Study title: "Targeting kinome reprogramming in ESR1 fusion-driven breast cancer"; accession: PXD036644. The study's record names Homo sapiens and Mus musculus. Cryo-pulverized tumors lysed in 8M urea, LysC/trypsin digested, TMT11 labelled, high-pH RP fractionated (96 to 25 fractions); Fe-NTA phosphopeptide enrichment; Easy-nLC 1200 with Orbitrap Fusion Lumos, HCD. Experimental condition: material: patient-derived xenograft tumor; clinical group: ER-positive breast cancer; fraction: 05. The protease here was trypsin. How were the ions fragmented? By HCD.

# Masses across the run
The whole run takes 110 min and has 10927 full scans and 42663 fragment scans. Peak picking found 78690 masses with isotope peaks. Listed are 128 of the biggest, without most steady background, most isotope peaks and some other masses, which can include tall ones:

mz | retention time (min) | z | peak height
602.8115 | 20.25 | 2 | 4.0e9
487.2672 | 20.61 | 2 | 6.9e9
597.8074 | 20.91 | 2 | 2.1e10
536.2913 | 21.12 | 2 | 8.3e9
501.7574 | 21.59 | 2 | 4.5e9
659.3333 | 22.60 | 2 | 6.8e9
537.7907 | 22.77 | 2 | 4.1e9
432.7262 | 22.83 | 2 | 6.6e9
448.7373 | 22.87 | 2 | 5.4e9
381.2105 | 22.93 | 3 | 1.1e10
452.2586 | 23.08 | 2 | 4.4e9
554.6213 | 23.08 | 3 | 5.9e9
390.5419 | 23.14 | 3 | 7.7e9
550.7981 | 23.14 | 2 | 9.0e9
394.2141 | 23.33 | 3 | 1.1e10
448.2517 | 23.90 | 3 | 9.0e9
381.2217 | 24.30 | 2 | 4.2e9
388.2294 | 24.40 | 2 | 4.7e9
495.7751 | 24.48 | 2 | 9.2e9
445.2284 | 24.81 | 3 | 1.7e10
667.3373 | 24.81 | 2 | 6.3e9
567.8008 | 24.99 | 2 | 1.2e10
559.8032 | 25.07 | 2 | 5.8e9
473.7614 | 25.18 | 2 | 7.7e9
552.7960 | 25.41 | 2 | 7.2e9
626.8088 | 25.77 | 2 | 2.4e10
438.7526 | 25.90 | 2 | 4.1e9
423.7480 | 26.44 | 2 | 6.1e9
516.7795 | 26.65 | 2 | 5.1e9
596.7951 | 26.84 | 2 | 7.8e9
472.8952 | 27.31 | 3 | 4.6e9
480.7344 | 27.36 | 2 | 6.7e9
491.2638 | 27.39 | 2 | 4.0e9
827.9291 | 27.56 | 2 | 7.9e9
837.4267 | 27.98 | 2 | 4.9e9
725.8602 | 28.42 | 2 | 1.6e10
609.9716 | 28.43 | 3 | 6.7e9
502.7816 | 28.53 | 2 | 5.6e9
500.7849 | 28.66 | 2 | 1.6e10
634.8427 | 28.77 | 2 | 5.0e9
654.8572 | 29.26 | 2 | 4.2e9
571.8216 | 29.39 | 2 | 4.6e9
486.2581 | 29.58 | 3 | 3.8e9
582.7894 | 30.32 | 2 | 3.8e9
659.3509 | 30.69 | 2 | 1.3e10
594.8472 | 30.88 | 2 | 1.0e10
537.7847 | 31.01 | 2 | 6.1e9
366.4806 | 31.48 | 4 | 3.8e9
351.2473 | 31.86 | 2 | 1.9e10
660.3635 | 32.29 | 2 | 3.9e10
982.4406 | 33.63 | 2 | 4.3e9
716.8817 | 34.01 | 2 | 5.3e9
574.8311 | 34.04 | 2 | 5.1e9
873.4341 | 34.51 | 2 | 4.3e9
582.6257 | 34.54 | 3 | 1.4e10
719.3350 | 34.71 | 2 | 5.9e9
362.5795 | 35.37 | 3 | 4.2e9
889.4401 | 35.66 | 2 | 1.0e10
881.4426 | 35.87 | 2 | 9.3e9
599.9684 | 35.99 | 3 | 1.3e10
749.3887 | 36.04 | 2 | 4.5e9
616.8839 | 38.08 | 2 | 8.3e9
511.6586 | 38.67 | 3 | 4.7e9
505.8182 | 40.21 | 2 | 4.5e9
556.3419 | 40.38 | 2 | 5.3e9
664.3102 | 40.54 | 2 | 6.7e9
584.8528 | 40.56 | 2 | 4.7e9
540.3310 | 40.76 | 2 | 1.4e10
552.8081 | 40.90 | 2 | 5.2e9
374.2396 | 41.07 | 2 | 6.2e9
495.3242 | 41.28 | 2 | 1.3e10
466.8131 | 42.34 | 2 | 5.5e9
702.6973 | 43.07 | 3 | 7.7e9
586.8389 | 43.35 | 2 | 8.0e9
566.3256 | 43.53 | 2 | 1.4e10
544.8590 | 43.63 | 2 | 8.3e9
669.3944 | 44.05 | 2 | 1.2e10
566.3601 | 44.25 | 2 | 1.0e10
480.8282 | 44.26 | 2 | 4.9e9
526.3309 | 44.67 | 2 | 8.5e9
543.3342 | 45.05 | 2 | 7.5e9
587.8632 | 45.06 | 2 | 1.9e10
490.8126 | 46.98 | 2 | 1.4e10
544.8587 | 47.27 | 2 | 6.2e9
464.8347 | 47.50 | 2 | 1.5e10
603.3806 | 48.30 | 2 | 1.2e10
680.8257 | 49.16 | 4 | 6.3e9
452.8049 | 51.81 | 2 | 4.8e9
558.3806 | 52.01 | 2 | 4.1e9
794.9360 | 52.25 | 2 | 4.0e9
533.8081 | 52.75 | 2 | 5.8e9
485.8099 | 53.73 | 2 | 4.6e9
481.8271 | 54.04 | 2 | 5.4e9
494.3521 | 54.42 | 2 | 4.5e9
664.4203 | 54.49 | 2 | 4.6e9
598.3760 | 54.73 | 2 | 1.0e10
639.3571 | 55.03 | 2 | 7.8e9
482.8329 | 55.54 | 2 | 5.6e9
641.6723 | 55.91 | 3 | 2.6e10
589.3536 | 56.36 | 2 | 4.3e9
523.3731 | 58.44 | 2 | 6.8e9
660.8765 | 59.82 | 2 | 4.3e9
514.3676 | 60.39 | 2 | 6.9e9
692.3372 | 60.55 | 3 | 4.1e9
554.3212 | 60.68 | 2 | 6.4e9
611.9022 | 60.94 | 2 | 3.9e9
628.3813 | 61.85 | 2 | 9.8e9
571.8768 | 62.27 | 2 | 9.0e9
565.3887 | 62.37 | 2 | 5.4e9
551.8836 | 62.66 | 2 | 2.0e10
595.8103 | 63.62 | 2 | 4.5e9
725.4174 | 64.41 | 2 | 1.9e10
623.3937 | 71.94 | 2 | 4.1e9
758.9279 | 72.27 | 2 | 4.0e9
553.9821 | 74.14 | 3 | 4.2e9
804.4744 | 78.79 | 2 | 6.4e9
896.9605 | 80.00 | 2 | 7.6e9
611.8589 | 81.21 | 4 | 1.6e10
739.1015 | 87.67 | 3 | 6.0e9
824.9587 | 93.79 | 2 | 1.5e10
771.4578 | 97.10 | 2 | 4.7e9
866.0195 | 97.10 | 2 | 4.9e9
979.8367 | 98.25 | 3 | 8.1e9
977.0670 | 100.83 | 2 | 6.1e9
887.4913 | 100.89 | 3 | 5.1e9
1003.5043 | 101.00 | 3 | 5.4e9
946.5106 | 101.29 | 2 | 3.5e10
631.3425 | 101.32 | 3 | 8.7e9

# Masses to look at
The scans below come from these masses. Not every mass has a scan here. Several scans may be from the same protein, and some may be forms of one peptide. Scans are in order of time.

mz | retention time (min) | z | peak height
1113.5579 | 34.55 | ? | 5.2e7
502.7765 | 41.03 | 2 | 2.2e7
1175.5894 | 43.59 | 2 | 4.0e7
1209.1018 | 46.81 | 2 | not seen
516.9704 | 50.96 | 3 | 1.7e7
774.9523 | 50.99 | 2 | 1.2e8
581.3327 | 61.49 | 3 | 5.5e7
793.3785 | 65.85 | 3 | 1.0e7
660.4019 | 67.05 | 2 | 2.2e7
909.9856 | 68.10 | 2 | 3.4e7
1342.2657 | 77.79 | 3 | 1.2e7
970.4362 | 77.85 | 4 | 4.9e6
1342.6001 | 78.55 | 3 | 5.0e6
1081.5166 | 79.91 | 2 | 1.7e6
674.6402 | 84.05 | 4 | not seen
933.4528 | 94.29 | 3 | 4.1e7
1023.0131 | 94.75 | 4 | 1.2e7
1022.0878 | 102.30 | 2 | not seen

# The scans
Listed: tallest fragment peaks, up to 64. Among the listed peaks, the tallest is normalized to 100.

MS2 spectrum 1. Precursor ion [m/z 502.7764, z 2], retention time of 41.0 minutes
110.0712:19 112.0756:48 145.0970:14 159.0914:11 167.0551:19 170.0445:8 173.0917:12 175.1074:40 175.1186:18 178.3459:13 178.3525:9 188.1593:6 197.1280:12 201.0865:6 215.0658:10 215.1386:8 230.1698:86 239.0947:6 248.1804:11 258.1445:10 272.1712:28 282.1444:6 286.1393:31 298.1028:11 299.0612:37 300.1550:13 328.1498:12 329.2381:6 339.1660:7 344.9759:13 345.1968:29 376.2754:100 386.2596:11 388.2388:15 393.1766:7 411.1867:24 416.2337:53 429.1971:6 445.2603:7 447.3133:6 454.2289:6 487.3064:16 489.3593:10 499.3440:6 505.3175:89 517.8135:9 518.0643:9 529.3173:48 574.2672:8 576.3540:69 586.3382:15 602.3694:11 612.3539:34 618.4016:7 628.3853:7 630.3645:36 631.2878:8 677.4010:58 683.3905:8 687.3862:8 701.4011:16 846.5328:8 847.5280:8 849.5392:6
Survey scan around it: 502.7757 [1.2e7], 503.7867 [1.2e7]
Top hit: [Acetyl]-SGELEAK[TMT6plex] - 90%
Ions assigned: 230.17 -> intact tag | 298.10 -> b3-H2O | 376.28 -> y1 | 411.19 -> b4-H2O | 429.20 -> b4 | 447.31 -> y2 | 576.35 -> y3

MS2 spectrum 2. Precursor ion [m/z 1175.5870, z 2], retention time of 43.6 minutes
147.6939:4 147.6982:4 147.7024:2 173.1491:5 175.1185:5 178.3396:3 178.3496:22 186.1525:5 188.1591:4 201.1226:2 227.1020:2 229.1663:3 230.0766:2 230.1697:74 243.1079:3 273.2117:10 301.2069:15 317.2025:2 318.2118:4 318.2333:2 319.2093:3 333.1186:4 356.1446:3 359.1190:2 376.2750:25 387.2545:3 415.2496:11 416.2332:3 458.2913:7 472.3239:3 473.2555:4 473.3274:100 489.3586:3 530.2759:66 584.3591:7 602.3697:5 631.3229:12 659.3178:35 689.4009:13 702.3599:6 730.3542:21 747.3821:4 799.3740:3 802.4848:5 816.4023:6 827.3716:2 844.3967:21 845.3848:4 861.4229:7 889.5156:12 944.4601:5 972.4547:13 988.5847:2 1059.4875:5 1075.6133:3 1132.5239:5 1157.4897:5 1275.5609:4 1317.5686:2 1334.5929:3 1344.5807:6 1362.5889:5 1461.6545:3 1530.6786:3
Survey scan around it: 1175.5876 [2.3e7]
Top hit: [TMT6plex]-ANDEANQSDTSVSLSEPK[TMT6plex] - 99%
Ions assigned: 201.12 -> int SL | 227.10 -> int EP | 230.08 -> int ND | 230.17 -> intact tag | 243.11 -> int NQ | 273.21 -> a1 | 301.21 -> b1 | 359.12 -> int NDE | 376.28 -> y1 | 387.25 -> a2 | 415.25 -> b2 | 473.33 -> y2 | 530.28 -> b3 | 584.36 -> y3-H2O | 602.37 -> y3 | 631.32 -> a4 | 659.32 -> b4 | 689.40 -> y4 | 702.36 -> a5 | 730.35 -> b5 | 802.48 -> y5 | 816.40 -> a6 | 827.37 -> b6-NH3 | 844.40 -> b6 | 889.52 -> y6 | 944.46 -> a7 | 972.45 -> b7 | 988.58 -> y7 | 1059.49 -> b8 | 1075.61 -> y8 | 1157.49 -> b9-NH3 | 1275.56 -> b10 | 1334.59 -> a11 | 1344.58 -> b11-H2O | 1362.59 -> b11 | 1461.65 -> b12 | 1530.68 -> b13-H2O

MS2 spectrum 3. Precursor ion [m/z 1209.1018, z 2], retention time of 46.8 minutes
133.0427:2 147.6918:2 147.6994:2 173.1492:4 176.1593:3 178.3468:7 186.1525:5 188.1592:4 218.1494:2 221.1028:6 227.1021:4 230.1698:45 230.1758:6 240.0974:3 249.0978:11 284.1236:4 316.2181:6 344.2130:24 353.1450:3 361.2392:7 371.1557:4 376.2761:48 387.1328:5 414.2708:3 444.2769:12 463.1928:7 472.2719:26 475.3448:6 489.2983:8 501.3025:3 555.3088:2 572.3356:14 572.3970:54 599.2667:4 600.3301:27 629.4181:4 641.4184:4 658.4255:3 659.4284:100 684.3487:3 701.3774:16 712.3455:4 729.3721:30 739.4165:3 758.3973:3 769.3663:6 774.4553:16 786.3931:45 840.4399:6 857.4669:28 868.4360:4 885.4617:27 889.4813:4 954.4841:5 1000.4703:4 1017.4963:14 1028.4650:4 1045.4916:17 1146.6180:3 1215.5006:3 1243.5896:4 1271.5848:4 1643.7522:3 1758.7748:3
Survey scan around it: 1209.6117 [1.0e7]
Top hit: [TMT6plex]-NQQEGVC[Carbamidomethyl]PEGSIDN[Deamidated]SPVK[TMT6plex] - 99%
Ions assigned: 133.04 -> C(cam) immonium | 227.10 -> int PE | 230.17 -> intact tag | 284.12 -> int PEG | 316.22 -> a1 | 344.21 -> b1 | 371.16 -> int PEGS | 376.28 -> y1 | 387.13 -> int C[Carbamidomethyl]PE | 444.28 -> a2 | 472.27 -> b2 | 475.34 -> y2 | 572.34 -> a3 | 572.40 -> y3 | 599.27 -> int PEGSID | 600.33 -> b3 | 641.42 -> y4-H2O | 659.43 -> y4 | 701.38 -> a4 | 712.35 -> b4-NH3 | 729.37 -> b4 | 758.40 -> a5 | 769.37 -> b5-NH3 | 774.46 -> y5 | 786.39 -> b5 | 857.47 -> a6 | 868.44 -> b6-NH3 | 885.46 -> b6 | 889.48 -> y6 | 1017.50 -> a7 | 1028.47 -> b7-NH3 | 1045.49 -> b7 | 1146.62 -> y9 | 1243.59 -> a9 | 1271.58 -> b9 | 1643.75 -> b13 | 1758.77 -> b14

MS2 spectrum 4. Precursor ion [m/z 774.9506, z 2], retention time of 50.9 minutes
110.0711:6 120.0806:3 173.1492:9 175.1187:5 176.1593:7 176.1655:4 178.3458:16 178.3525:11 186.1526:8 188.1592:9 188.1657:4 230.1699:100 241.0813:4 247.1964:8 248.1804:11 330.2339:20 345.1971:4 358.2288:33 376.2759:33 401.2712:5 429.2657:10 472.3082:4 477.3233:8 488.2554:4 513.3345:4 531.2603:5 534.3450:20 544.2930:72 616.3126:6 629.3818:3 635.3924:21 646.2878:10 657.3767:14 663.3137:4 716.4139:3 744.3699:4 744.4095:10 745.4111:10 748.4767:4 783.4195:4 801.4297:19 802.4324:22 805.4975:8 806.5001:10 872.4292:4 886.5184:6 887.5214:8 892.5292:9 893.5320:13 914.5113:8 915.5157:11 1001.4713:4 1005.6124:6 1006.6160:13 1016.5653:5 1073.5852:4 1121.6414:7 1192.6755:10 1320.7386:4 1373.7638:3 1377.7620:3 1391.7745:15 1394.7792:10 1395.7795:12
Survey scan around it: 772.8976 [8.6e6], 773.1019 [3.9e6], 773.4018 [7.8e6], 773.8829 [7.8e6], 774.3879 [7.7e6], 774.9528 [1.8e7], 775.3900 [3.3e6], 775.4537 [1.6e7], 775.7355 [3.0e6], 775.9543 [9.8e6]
Top hit: [TMT6plex]-QADLSGITGTK[TMT6plex] - 99%
Ions assigned: 230.17 -> intact tag | 330.23 -> a1 | 358.23 -> b1 | 376.28 -> y1 | 401.27 -> a2 | 429.27 -> b2 | 477.32 -> y2 | 534.35 -> y3 | 544.29 -> b3 | 629.38 -> a4 | 635.39 -> y4 | 657.38 -> b4 | 716.41 -> a5 | 744.41 -> b5 | 748.48 -> y5 | 783.42 -> b6-H2O | 801.43 -> b6 | 805.50 -> y6 | 886.52 -> a7 | 892.53 -> y7 | 914.51 -> b7 | 1005.61 -> y8

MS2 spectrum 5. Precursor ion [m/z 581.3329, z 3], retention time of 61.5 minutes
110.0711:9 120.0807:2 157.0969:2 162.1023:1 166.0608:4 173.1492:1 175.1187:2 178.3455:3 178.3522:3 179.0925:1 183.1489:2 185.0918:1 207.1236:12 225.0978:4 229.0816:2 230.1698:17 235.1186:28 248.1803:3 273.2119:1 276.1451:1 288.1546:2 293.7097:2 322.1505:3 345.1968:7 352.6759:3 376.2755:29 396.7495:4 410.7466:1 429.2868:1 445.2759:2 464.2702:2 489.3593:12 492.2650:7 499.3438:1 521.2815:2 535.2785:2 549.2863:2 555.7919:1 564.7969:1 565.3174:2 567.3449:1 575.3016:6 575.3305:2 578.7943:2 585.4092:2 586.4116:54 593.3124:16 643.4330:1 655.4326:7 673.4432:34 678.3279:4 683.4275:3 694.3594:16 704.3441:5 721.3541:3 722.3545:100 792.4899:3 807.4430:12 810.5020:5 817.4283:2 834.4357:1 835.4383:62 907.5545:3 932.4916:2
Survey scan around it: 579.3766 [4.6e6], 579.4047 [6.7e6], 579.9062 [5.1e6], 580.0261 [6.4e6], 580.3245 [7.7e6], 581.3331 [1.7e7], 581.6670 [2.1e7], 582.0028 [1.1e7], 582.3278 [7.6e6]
Top hit: [TMT6plex]-DFTELPHSPLK[TMT6plex] - 99%
Ions assigned: 110.07 -> H immonium | 120.08 -> F immonium | 157.10 -> int SP-CO | 185.09 -> int SP | 207.12 -> int PH-CO | 225.10 -> int HS | 230.17 -> intact tag | 235.12 -> int PH | 293.71 -> y3(2+) | 322.15 -> int PHS | 345.20 -> b1 | 376.28 -> y1 | 396.75 -> y5-H2O(2+) | 445.28 -> y6-H2O(2+) | 464.27 -> a2 | 489.36 -> y2 | 492.27 -> b2 | 535.28 -> b7(2+) | 565.32 -> a3 | 575.30 -> b3-H2O | 575.33 -> precursor-H2O(3+) | 578.79 -> b8(2+) | 586.41 -> y3 | 593.31 -> b3 | 655.43 -> y4-H2O | 673.44 -> y4 | 694.36 -> a4 | 704.34 -> b4-H2O | 722.35 -> b4 | 792.49 -> y5-H2O | 807.44 -> a5 | 810.50 -> y5 | 817.43 -> b5-H2O | 835.44 -> b5 | 907.55 -> y6 | 932.49 -> b6

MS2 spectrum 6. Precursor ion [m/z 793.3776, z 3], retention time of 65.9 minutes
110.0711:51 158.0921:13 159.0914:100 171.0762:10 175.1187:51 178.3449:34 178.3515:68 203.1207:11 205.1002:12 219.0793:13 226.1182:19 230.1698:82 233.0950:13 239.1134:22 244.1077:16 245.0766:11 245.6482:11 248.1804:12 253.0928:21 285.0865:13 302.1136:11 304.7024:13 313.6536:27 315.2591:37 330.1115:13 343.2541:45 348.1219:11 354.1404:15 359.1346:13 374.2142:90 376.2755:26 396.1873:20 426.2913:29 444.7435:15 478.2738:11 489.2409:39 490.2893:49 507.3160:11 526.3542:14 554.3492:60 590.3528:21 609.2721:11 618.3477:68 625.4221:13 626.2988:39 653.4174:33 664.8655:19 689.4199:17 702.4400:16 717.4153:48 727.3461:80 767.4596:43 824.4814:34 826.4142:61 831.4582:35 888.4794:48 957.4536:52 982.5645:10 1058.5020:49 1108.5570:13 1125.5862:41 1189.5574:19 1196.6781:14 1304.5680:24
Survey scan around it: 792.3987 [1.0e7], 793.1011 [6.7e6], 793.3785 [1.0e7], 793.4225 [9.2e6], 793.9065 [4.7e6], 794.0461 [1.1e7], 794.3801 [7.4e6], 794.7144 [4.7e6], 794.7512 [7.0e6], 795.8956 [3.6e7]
Top hit: [TMT6plex]-IM[Oxidation]QVNGWDMTMVTHDQAR - 99%
Ions assigned: 110.07 -> H immonium | 158.09 -> y1-NH3 | 159.09 -> W immonium | 175.12 -> y1 | 205.10 -> int MT-CO | 230.17 -> intact tag | 233.10 -> int MT | 239.11 -> int TH | 244.11 -> int GW | 253.09 -> int HD | 302.11 -> int WD | 313.65 -> y5(2+) | 315.26 -> a1 | 330.11 -> int DMT-H2O | 343.25 -> b1 | 348.12 -> int DMT | 354.14 -> int THD | 359.13 -> int GWD | 374.21 -> y3 | 426.29 -> b2-CH4SO | 489.24 -> y4 | 490.29 -> b2 | 554.35 -> b3-CH4SO | 590.35 -> a3 | 609.27 -> y5-NH3 | 618.35 -> b3 | 626.30 -> y5 | 653.42 -> b4-CH4SO | 689.42 -> a4 | 717.42 -> b4 | 727.35 -> y6 | 767.46 -> b5-CH4SO | 824.48 -> b6-CH4SO | 826.41 -> y7 | 831.46 -> b5 | 888.48 -> b6 | 957.45 -> y8 | 1058.50 -> y9 | 1125.59 -> b8-CH4SO | 1189.56 -> precursor(2+) | 1304.57 -> y11

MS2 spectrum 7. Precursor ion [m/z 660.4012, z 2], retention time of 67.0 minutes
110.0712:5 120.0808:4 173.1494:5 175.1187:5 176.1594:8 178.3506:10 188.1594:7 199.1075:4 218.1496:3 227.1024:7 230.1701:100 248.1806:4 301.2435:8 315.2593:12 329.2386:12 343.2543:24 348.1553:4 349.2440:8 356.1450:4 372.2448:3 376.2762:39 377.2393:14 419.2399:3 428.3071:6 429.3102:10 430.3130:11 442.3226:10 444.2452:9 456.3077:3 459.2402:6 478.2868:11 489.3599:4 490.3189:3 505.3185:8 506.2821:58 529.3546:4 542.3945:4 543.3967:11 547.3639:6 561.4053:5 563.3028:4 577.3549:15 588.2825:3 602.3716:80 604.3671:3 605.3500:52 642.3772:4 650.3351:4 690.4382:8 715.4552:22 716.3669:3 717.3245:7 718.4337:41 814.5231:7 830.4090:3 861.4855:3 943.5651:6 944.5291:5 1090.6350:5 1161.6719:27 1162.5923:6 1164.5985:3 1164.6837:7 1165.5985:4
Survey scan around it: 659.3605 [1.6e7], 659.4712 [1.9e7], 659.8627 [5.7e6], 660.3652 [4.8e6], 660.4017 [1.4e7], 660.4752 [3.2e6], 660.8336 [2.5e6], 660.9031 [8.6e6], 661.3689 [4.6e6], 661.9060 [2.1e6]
Top hit: [TMT6plex]-FEVLPEK[TMT6plex] - 99%
Ions assigned: 120.08 -> F immonium | 199.11 -> int PE-CO | 227.10 -> int PE | 230.17 -> intact tag | 349.24 -> a1 | 376.28 -> y1 | 377.24 -> b1 | 478.29 -> a2 | 505.32 -> y2 | 506.28 -> b2 | 577.35 -> a3 | 602.37 -> y3 | 605.35 -> b3 | 690.44 -> a4 | 715.46 -> y4 | 718.43 -> b4 | 814.52 -> y5 | 943.57 -> y6 | 944.53 -> b6

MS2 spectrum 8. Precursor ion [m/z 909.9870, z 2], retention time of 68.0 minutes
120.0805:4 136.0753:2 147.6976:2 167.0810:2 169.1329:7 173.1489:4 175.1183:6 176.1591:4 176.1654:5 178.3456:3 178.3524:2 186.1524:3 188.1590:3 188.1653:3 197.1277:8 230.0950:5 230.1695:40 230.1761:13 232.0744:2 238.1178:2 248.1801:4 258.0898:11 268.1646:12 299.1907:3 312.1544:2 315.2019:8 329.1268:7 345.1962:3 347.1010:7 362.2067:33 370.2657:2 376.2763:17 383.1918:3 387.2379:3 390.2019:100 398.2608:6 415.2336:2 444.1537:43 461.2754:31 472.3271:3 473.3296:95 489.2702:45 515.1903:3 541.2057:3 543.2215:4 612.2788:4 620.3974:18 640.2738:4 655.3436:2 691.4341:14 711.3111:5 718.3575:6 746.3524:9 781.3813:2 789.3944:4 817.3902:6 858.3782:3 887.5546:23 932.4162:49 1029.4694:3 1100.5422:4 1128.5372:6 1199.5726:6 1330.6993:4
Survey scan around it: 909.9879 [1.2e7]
Top hit: [TMT6plex]-C[Carbamidomethyl]VPC[Carbamidomethyl]ADPVAFPK[TMT6plex] - 99%
Ions assigned: 120.08 -> F immonium | 169.13 -> int VP-CO | 197.13 -> int VP | 230.10 -> int PC[Carbamidomethyl]-CO | 230.17 -> intact tag | 232.07 -> int C[Carbamidomethyl]A | 258.09 -> int PC[Carbamidomethyl] | 268.16 -> int PVA | 312.15 -> int DPV | 329.13 -> int PC[Carbamidomethyl]A | 347.10 -> int C[Carbamidomethyl]AD | 362.21 -> a1 | 376.28 -> y1 | 383.19 -> int ADPV | 390.20 -> b1 | 415.23 -> int PVAF | 444.15 -> int PC[Carbamidomethyl]AD | 461.28 -> a2 | 473.33 -> y2 | 489.27 -> b2 | 541.21 -> int PC[Carbamidomethyl]ADP | 620.40 -> y3 | 640.27 -> int PC[Carbamidomethyl]ADPV | 691.43 -> y4 | 718.36 -> a4 | 746.35 -> b4 | 789.39 -> a5 | 817.39 -> b5 | 887.55 -> y6 | 932.42 -> b6 | 1029.47 -> b7 | 1100.54 -> a8 | 1128.54 -> b8 | 1199.57 -> b9 | 1330.70 -> y10

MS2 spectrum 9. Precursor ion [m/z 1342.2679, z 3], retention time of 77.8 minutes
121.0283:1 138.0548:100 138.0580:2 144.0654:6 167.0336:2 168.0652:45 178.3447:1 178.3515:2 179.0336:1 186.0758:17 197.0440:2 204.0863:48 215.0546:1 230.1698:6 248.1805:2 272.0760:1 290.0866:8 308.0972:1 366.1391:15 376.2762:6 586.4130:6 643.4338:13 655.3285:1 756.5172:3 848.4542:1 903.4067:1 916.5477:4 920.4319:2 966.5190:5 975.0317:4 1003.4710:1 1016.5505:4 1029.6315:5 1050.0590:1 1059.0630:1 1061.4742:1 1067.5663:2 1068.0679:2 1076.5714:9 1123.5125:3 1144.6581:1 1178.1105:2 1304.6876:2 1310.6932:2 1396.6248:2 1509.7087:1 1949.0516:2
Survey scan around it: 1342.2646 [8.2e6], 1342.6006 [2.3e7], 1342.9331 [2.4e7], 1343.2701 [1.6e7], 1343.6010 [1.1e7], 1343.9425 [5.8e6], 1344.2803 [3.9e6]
Top hit: [TMT6plex]-N[Glycan:HexNAc4Hex4NeuGc2]STLC[Carbamidomethyl]DLC[Carbamidomethyl]IGPLK[TMT6plex] picked at isotope +1 - 90%
Ions assigned: 138.05 -> HexNAc fragment | 144.07 -> HexNAc fragment | 168.07 -> HexNAc-2H2O | 186.08 -> HexNAc-H2O | 204.09 -> HexNAc | 230.17 -> intact tag | 290.09 -> NeuGc-H2O | 308.10 -> NeuGc | 366.14 -> HexHexNAc | 376.28 -> y1 | 586.41 -> y3 | 643.43 -> y4 | 756.52 -> y5 | 903.41 -> b6-NH3 | 916.55 -> y6 | 920.43 -> b6 | 975.03 -> Y0(2+) | 1029.63 -> y7 | 1076.57 -> Y1(2+) | 1144.66 -> y8 | 1178.11 -> Y2(2+) | 1304.69 -> y9 | 1949.05 -> Y0

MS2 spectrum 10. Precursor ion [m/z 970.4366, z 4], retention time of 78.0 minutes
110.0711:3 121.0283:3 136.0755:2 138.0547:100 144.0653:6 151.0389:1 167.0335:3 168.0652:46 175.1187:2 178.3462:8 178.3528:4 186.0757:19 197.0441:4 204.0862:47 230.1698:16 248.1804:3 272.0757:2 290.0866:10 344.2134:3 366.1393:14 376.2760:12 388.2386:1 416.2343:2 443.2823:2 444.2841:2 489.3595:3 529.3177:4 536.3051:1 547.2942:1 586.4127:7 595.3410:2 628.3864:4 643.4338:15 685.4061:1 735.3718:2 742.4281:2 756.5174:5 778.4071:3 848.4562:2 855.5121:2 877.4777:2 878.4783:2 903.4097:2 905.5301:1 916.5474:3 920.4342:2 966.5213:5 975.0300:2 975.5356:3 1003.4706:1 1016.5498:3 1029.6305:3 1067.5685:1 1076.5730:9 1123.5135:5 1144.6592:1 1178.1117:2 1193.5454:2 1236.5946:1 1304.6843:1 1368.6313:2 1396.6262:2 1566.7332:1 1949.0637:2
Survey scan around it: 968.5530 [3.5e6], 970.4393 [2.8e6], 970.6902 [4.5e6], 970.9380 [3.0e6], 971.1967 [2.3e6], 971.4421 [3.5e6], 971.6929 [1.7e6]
Top hit: [TMT6plex]-N[Glycan:HexNAc4Hex5NeuGc1]STLC[Carbamidomethyl]DLC[Carbamidomethyl]IGPLK[TMT6plex] - 90%
Ions assigned: 138.05 -> HexNAc fragment | 144.07 -> HexNAc fragment | 168.07 -> HexNAc-2H2O | 186.08 -> HexNAc-H2O | 204.09 -> HexNAc | 230.17 -> intact tag | 290.09 -> NeuGc-H2O | 344.21 -> b1 | 366.14 -> HexHexNAc | 376.28 -> y1 | 489.36 -> y2 | 586.41 -> y3 | 643.43 -> y4 | 756.52 -> y5 | 903.41 -> b6-NH3 | 916.55 -> y6 | 920.43 -> b6 | 975.03 -> Y0(2+) | 975.54 -> Y0(2+)+i | 1029.63 -> y7 | 1076.57 -> Y1(2+) | 1144.66 -> y8 | 1178.11 -> Y2(2+) | 1193.55 -> b8 | 1304.68 -> y9 | 1949.06 -> Y0

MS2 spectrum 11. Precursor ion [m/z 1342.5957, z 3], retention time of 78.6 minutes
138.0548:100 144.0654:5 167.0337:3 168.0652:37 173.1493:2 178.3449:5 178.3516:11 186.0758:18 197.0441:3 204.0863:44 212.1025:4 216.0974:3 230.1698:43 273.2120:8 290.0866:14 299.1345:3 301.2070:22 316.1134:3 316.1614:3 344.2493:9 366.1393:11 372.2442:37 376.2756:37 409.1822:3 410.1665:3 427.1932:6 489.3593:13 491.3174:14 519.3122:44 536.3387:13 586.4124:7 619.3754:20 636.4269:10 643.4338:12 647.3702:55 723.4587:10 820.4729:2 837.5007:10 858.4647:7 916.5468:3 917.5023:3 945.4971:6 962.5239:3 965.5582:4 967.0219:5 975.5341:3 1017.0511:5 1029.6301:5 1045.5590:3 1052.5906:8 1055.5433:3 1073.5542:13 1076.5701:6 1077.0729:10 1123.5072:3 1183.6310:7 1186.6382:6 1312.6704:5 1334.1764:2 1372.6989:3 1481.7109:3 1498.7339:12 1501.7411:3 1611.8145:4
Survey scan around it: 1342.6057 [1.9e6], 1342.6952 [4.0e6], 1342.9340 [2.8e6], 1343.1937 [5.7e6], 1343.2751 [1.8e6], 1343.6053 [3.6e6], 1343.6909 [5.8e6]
Top hit: no peptide assigned

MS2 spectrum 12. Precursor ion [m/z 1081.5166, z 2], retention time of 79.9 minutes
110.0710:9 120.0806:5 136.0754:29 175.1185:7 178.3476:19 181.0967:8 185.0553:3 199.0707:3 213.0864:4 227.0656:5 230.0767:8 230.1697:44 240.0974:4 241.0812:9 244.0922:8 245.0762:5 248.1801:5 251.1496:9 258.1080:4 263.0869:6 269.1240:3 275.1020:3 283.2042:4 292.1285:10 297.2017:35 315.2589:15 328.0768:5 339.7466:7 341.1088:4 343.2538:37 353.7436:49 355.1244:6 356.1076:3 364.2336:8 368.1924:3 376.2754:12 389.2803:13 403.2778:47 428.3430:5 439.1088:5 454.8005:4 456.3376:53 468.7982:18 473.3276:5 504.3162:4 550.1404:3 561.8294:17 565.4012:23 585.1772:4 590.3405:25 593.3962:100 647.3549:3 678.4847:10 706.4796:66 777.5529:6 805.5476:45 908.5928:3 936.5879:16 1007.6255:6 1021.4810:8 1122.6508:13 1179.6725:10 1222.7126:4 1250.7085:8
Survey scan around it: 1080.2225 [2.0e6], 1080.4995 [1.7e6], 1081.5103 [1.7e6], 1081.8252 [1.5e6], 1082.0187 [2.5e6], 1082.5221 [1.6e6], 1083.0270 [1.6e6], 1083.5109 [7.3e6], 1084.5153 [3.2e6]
Top hit: [TMT6plex]-ILHLVMADGAYQEDNDE - 99%
Ions assigned: 110.07 -> H immonium | 136.08 -> Y immonium | 230.08 -> int DN | 230.17 -> intact tag | 240.10 -> int QE-H2O | 244.09 -> int ADG | 245.08 -> y2-H2O | 251.15 -> int LH | 258.11 -> int QE | 263.09 -> y2 | 292.13 -> int YQ | 315.26 -> a1 | 343.25 -> b1 | 364.23 -> int LHL | 428.34 -> a2 | 456.34 -> b2 | 561.83 -> b8(2+) | 565.40 -> a3 | 590.34 -> b9(2+) | 593.40 -> b3 | 678.48 -> a4 | 706.48 -> b4 | 777.55 -> a5 | 805.55 -> b5 | 908.59 -> a6 | 936.59 -> b6 | 1007.63 -> b7 | 1122.65 -> b8 | 1179.67 -> b9 | 1222.71 -> a10 | 1250.71 -> b10

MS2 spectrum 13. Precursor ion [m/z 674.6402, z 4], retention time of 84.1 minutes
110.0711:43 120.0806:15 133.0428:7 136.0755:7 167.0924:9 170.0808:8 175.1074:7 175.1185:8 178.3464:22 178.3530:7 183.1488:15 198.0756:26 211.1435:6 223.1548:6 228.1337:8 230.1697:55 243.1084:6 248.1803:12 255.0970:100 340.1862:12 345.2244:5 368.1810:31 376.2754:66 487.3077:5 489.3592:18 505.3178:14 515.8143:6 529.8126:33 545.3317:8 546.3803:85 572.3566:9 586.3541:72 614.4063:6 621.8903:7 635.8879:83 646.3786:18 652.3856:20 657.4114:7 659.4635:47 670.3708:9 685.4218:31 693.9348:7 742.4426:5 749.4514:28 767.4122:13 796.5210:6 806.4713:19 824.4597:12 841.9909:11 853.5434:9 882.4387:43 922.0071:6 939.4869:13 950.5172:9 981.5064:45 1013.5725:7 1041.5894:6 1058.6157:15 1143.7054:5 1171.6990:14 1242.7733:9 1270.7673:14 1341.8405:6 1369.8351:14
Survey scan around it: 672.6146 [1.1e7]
Top hit: [TMT6plex]-YRPLVAELVVQNAC[Carbamidomethyl]GHLGLK[TMT6plex] - 99%
Ions assigned: 110.07 -> H immonium | 133.04 -> C(cam) immonium | 136.08 -> Y immonium | 183.15 -> int PL-CO | 211.14 -> int PL | 228.13 -> int VQ | 230.17 -> intact tag | 243.11 -> int QN | 376.28 -> y1 | 489.36 -> y2 | 529.81 -> b7(2+) | 546.38 -> y3 | 586.35 -> b8(2+) | 635.89 -> b9(2+) | 659.46 -> y4 | 685.42 -> b10(2+) | 742.44 -> b4-NH3 | 749.45 -> b11(2+) | 796.52 -> y5 | 806.47 -> b12(2+) | 841.99 -> b13(2+) | 853.54 -> y6 | 922.01 -> b14(2+) | 950.52 -> b15(2+) | 1013.57 -> y7 | 1041.59 -> b7-NH3 | 1058.62 -> b7 | 1143.71 -> a8 | 1171.70 -> b8 | 1242.77 -> a9 | 1270.77 -> b9 | 1341.84 -> a10 | 1369.84 -> b10

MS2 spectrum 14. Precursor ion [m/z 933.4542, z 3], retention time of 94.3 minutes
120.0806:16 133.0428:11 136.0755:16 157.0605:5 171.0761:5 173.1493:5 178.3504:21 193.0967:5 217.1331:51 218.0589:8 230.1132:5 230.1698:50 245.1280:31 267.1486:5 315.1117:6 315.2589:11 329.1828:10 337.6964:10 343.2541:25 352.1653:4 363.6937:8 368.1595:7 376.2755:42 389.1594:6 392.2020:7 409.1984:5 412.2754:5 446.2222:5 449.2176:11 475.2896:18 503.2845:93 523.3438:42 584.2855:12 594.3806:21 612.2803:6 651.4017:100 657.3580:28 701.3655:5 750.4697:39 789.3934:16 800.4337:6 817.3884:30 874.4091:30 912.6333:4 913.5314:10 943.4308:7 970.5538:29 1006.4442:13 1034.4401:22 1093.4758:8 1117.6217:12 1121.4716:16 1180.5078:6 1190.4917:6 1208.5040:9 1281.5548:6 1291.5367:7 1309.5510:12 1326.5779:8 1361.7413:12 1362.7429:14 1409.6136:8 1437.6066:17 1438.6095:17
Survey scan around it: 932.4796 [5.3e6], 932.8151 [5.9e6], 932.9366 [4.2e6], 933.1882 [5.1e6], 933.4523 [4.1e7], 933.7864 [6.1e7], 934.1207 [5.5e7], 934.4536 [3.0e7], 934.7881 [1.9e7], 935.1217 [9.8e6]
Top hit: [TMT6plex]-LC[Carbamidomethyl]PGC[Carbamidomethyl]GC[Carbamidomethyl]SSTQPFFGYVGAFK[TMT6plex] - 99%
Ions assigned: 120.08 -> F immonium | 133.04 -> C(cam) immonium | 136.08 -> Y immonium | 217.13 -> int PF-CO | 218.06 -> int GC[Carbamidomethyl] | 230.11 -> int TQ | 230.17 -> intact tag | 245.13 -> int PF | 315.11 -> int C[Carbamidomethyl]PG | 315.26 -> a1 | 343.25 -> b1 | 352.17 -> int FFG | 368.16 -> int FGY | 376.28 -> y1 | 449.22 -> int PFFG | 475.29 -> a2 | 503.28 -> b2 | 523.34 -> y2 | 594.38 -> y3 | 612.28 -> int PFFGY | 651.40 -> y4 | 657.36 -> b4 | 750.47 -> y5 | 789.39 -> a5 | 817.39 -> b5 | 874.41 -> b6 | 913.53 -> y6 | 970.55 -> y7 | 1006.44 -> a7 | 1034.44 -> b7 | 1093.48 -> a8 | 1117.62 -> y8 | 1121.47 -> b8 | 1180.51 -> a9 | 1190.49 -> b9-H2O | 1208.50 -> b9 | 1281.55 -> a10 | 1291.54 -> b10-H2O | 1309.55 -> b10 | 1361.74 -> y10 | 1362.74 -> y10+i | 1409.61 -> a11 | 1437.61 -> b11 | 1438.61 -> b11+i

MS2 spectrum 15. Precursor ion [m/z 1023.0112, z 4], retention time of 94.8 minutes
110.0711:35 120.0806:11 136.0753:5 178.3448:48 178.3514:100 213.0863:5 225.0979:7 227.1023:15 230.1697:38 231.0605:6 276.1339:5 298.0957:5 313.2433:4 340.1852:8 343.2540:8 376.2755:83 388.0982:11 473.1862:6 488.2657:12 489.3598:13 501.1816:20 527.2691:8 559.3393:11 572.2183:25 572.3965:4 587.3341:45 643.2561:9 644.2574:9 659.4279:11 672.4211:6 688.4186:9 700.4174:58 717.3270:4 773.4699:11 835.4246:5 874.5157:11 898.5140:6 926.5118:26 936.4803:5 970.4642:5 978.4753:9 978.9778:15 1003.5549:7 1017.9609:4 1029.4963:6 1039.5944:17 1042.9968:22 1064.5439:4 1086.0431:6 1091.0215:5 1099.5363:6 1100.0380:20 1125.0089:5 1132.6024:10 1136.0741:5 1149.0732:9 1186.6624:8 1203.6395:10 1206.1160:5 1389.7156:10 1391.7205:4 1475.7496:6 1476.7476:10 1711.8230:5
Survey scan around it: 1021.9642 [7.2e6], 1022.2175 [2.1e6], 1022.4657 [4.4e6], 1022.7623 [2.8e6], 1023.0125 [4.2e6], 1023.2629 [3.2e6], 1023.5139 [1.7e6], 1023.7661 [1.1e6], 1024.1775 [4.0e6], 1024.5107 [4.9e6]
Top hit: [TMT6plex]-SNGVLPELFQC[Carbamidomethyl]HGTADELVLHSWAEETNSM[Oxidation]LK[TMT6plex] picked at isotope +2 - 60%; alternatively [TMT6plex]-SNGVLPELFQC[Carbamidomethyl]HGTADELVLHSW[Oxidation]AEETNSMLK[TMT6plex] picked at isotope +2 - 15%; alternatively [TMT6plex]-SNGVLPELFQC[Carbamidomethyl]HGTADELVLH[Oxidation]SWAEETNSMLK[TMT6plex] picked at isotope +2 - 5%; alternatively [TMT6plex]-SNGVLPELFQC[Carbamidomethyl]HGTADELVLHSWAEETN[Deamidated]SM[Oxidation]LK[TMT6plex] picked at isotope +1 - 5%
Ions assigned (top candidate): 110.07 -> H immonium | 120.08 -> F immonium | 230.17 -> intact tag | 340.19 -> int LPE | 376.28 -> y1 | 488.27 -> b3 | 489.36 -> y2 | 559.34 -> a4 | 572.40 -> y3-CH4SO | 587.33 -> b4 | 659.43 -> y4-CH4SO | 672.42 -> a5 | 700.42 -> b5 | 773.47 -> y5-CH4SO | 874.52 -> y6-CH4SO | 898.51 -> a7 | 926.51 -> b7 | 936.48 -> y14-H2O(2+) | 978.48 -> b16(2+) | 978.98 -> b16(2+)+i | 1003.55 -> y7-CH4SO | 1039.59 -> b8 | 1043.00 -> b17(2+) | 1091.02 -> b18-NH3(2+) | 1099.54 -> b18(2+) | 1100.04 -> b18(2+)+i | 1132.60 -> y8-CH4SO | 1149.07 -> b19(2+) | 1186.66 -> b9 | 1203.64 -> y9-CH4SO | 1389.72 -> y10-CH4SO | 1476.75 -> y11-CH4SO

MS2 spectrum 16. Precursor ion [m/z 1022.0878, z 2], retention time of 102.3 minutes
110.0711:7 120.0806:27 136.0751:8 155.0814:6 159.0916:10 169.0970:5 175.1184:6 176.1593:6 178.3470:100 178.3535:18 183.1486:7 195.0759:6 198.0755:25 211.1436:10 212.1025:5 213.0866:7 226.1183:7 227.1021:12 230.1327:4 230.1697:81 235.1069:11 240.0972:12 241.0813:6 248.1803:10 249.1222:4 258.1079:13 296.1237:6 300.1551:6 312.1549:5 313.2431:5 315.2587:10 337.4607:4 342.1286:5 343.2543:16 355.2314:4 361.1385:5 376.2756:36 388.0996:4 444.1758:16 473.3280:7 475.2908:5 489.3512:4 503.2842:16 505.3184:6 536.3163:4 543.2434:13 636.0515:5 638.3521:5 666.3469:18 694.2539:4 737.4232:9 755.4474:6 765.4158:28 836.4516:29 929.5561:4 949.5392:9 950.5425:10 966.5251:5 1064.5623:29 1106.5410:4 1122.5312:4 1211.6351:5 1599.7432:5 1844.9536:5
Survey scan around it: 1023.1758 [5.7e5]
Top hit: unknown

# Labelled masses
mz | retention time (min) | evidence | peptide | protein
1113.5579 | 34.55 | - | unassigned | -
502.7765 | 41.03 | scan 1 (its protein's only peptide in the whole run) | [Acetyl]-SGELEAK[TMT6plex] | Tdpoz4 (rests on one peptide)
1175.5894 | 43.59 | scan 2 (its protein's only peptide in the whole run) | [TMT6plex]-ANDEANQSDTSVSLSEPK[TMT6plex] | CEP43 (rests on one peptide)
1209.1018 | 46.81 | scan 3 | [TMT6plex]-NQQEGVC[Carbamidomethyl]PEGSIDN[Deamidated]SPVK[TMT6plex] | Tf
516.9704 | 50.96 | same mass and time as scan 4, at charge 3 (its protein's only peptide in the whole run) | [TMT6plex]-QADLSGITGTK[TMT6plex] | Serpina3m (or a close relative) (rests on one peptide)
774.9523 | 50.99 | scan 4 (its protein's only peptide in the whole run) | [TMT6plex]-QADLSGITGTK[TMT6plex] | Serpina3m (or a close relative) (rests on one peptide)
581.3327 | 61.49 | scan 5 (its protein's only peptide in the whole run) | [TMT6plex]-DFTELPHSPLK[TMT6plex] | WDSUB1 (rests on one peptide)
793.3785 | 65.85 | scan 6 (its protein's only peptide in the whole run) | [TMT6plex]-IM[Oxidation]QVNGWDMTMVTHDQAR | TAX1BP3 (rests on one peptide)
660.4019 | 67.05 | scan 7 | [TMT6plex]-FEVLPEK[TMT6plex] | Tf
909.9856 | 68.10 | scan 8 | [TMT6plex]-C[Carbamidomethyl]VPC[Carbamidomethyl]ADPVAFPK[TMT6plex] | Tf
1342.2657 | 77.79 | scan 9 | [TMT6plex]-N[Glycan:HexNAc4Hex4NeuGc2]STLC[Carbamidomethyl]DLC[Carbamidomethyl]IGPLK[TMT6plex] picked at isotope +1 | Tf
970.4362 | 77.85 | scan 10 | [TMT6plex]-N[Glycan:HexNAc4Hex5NeuGc1]STLC[Carbamidomethyl]DLC[Carbamidomethyl]IGPLK[TMT6plex] | Tf
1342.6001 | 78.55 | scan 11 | unassigned | -
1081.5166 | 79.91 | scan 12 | [TMT6plex]-ILHLVMADGAYQEDNDE | NEK1
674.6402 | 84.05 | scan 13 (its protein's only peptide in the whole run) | [TMT6plex]-YRPLVAELVVQNAC[Carbamidomethyl]GHLGLK[TMT6plex] | LRATD1 (rests on one peptide)
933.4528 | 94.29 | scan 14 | [TMT6plex]-LC[Carbamidomethyl]PGC[Carbamidomethyl]GC[Carbamidomethyl]SSTQPFFGYVGAFK[TMT6plex] | Tf
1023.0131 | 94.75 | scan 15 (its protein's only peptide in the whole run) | [TMT6plex]-SNGVLPELFQC[Carbamidomethyl]HGTADELVLHSWAEETNSM[Oxidation]LK[TMT6plex] picked at isotope +2 (modification uncertain) | LYPLAL1 (rests on one peptide)
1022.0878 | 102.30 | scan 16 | unassigned | -

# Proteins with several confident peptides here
- Scans 3, 7, 8, 9, 10 and 14: 5 peptides of Serotransferrin (Tf, Q921I1, Mus musculus). These scans cover residues 177-188, 192-212, 230-236, 344-361 and 513-525 of its 697 residues.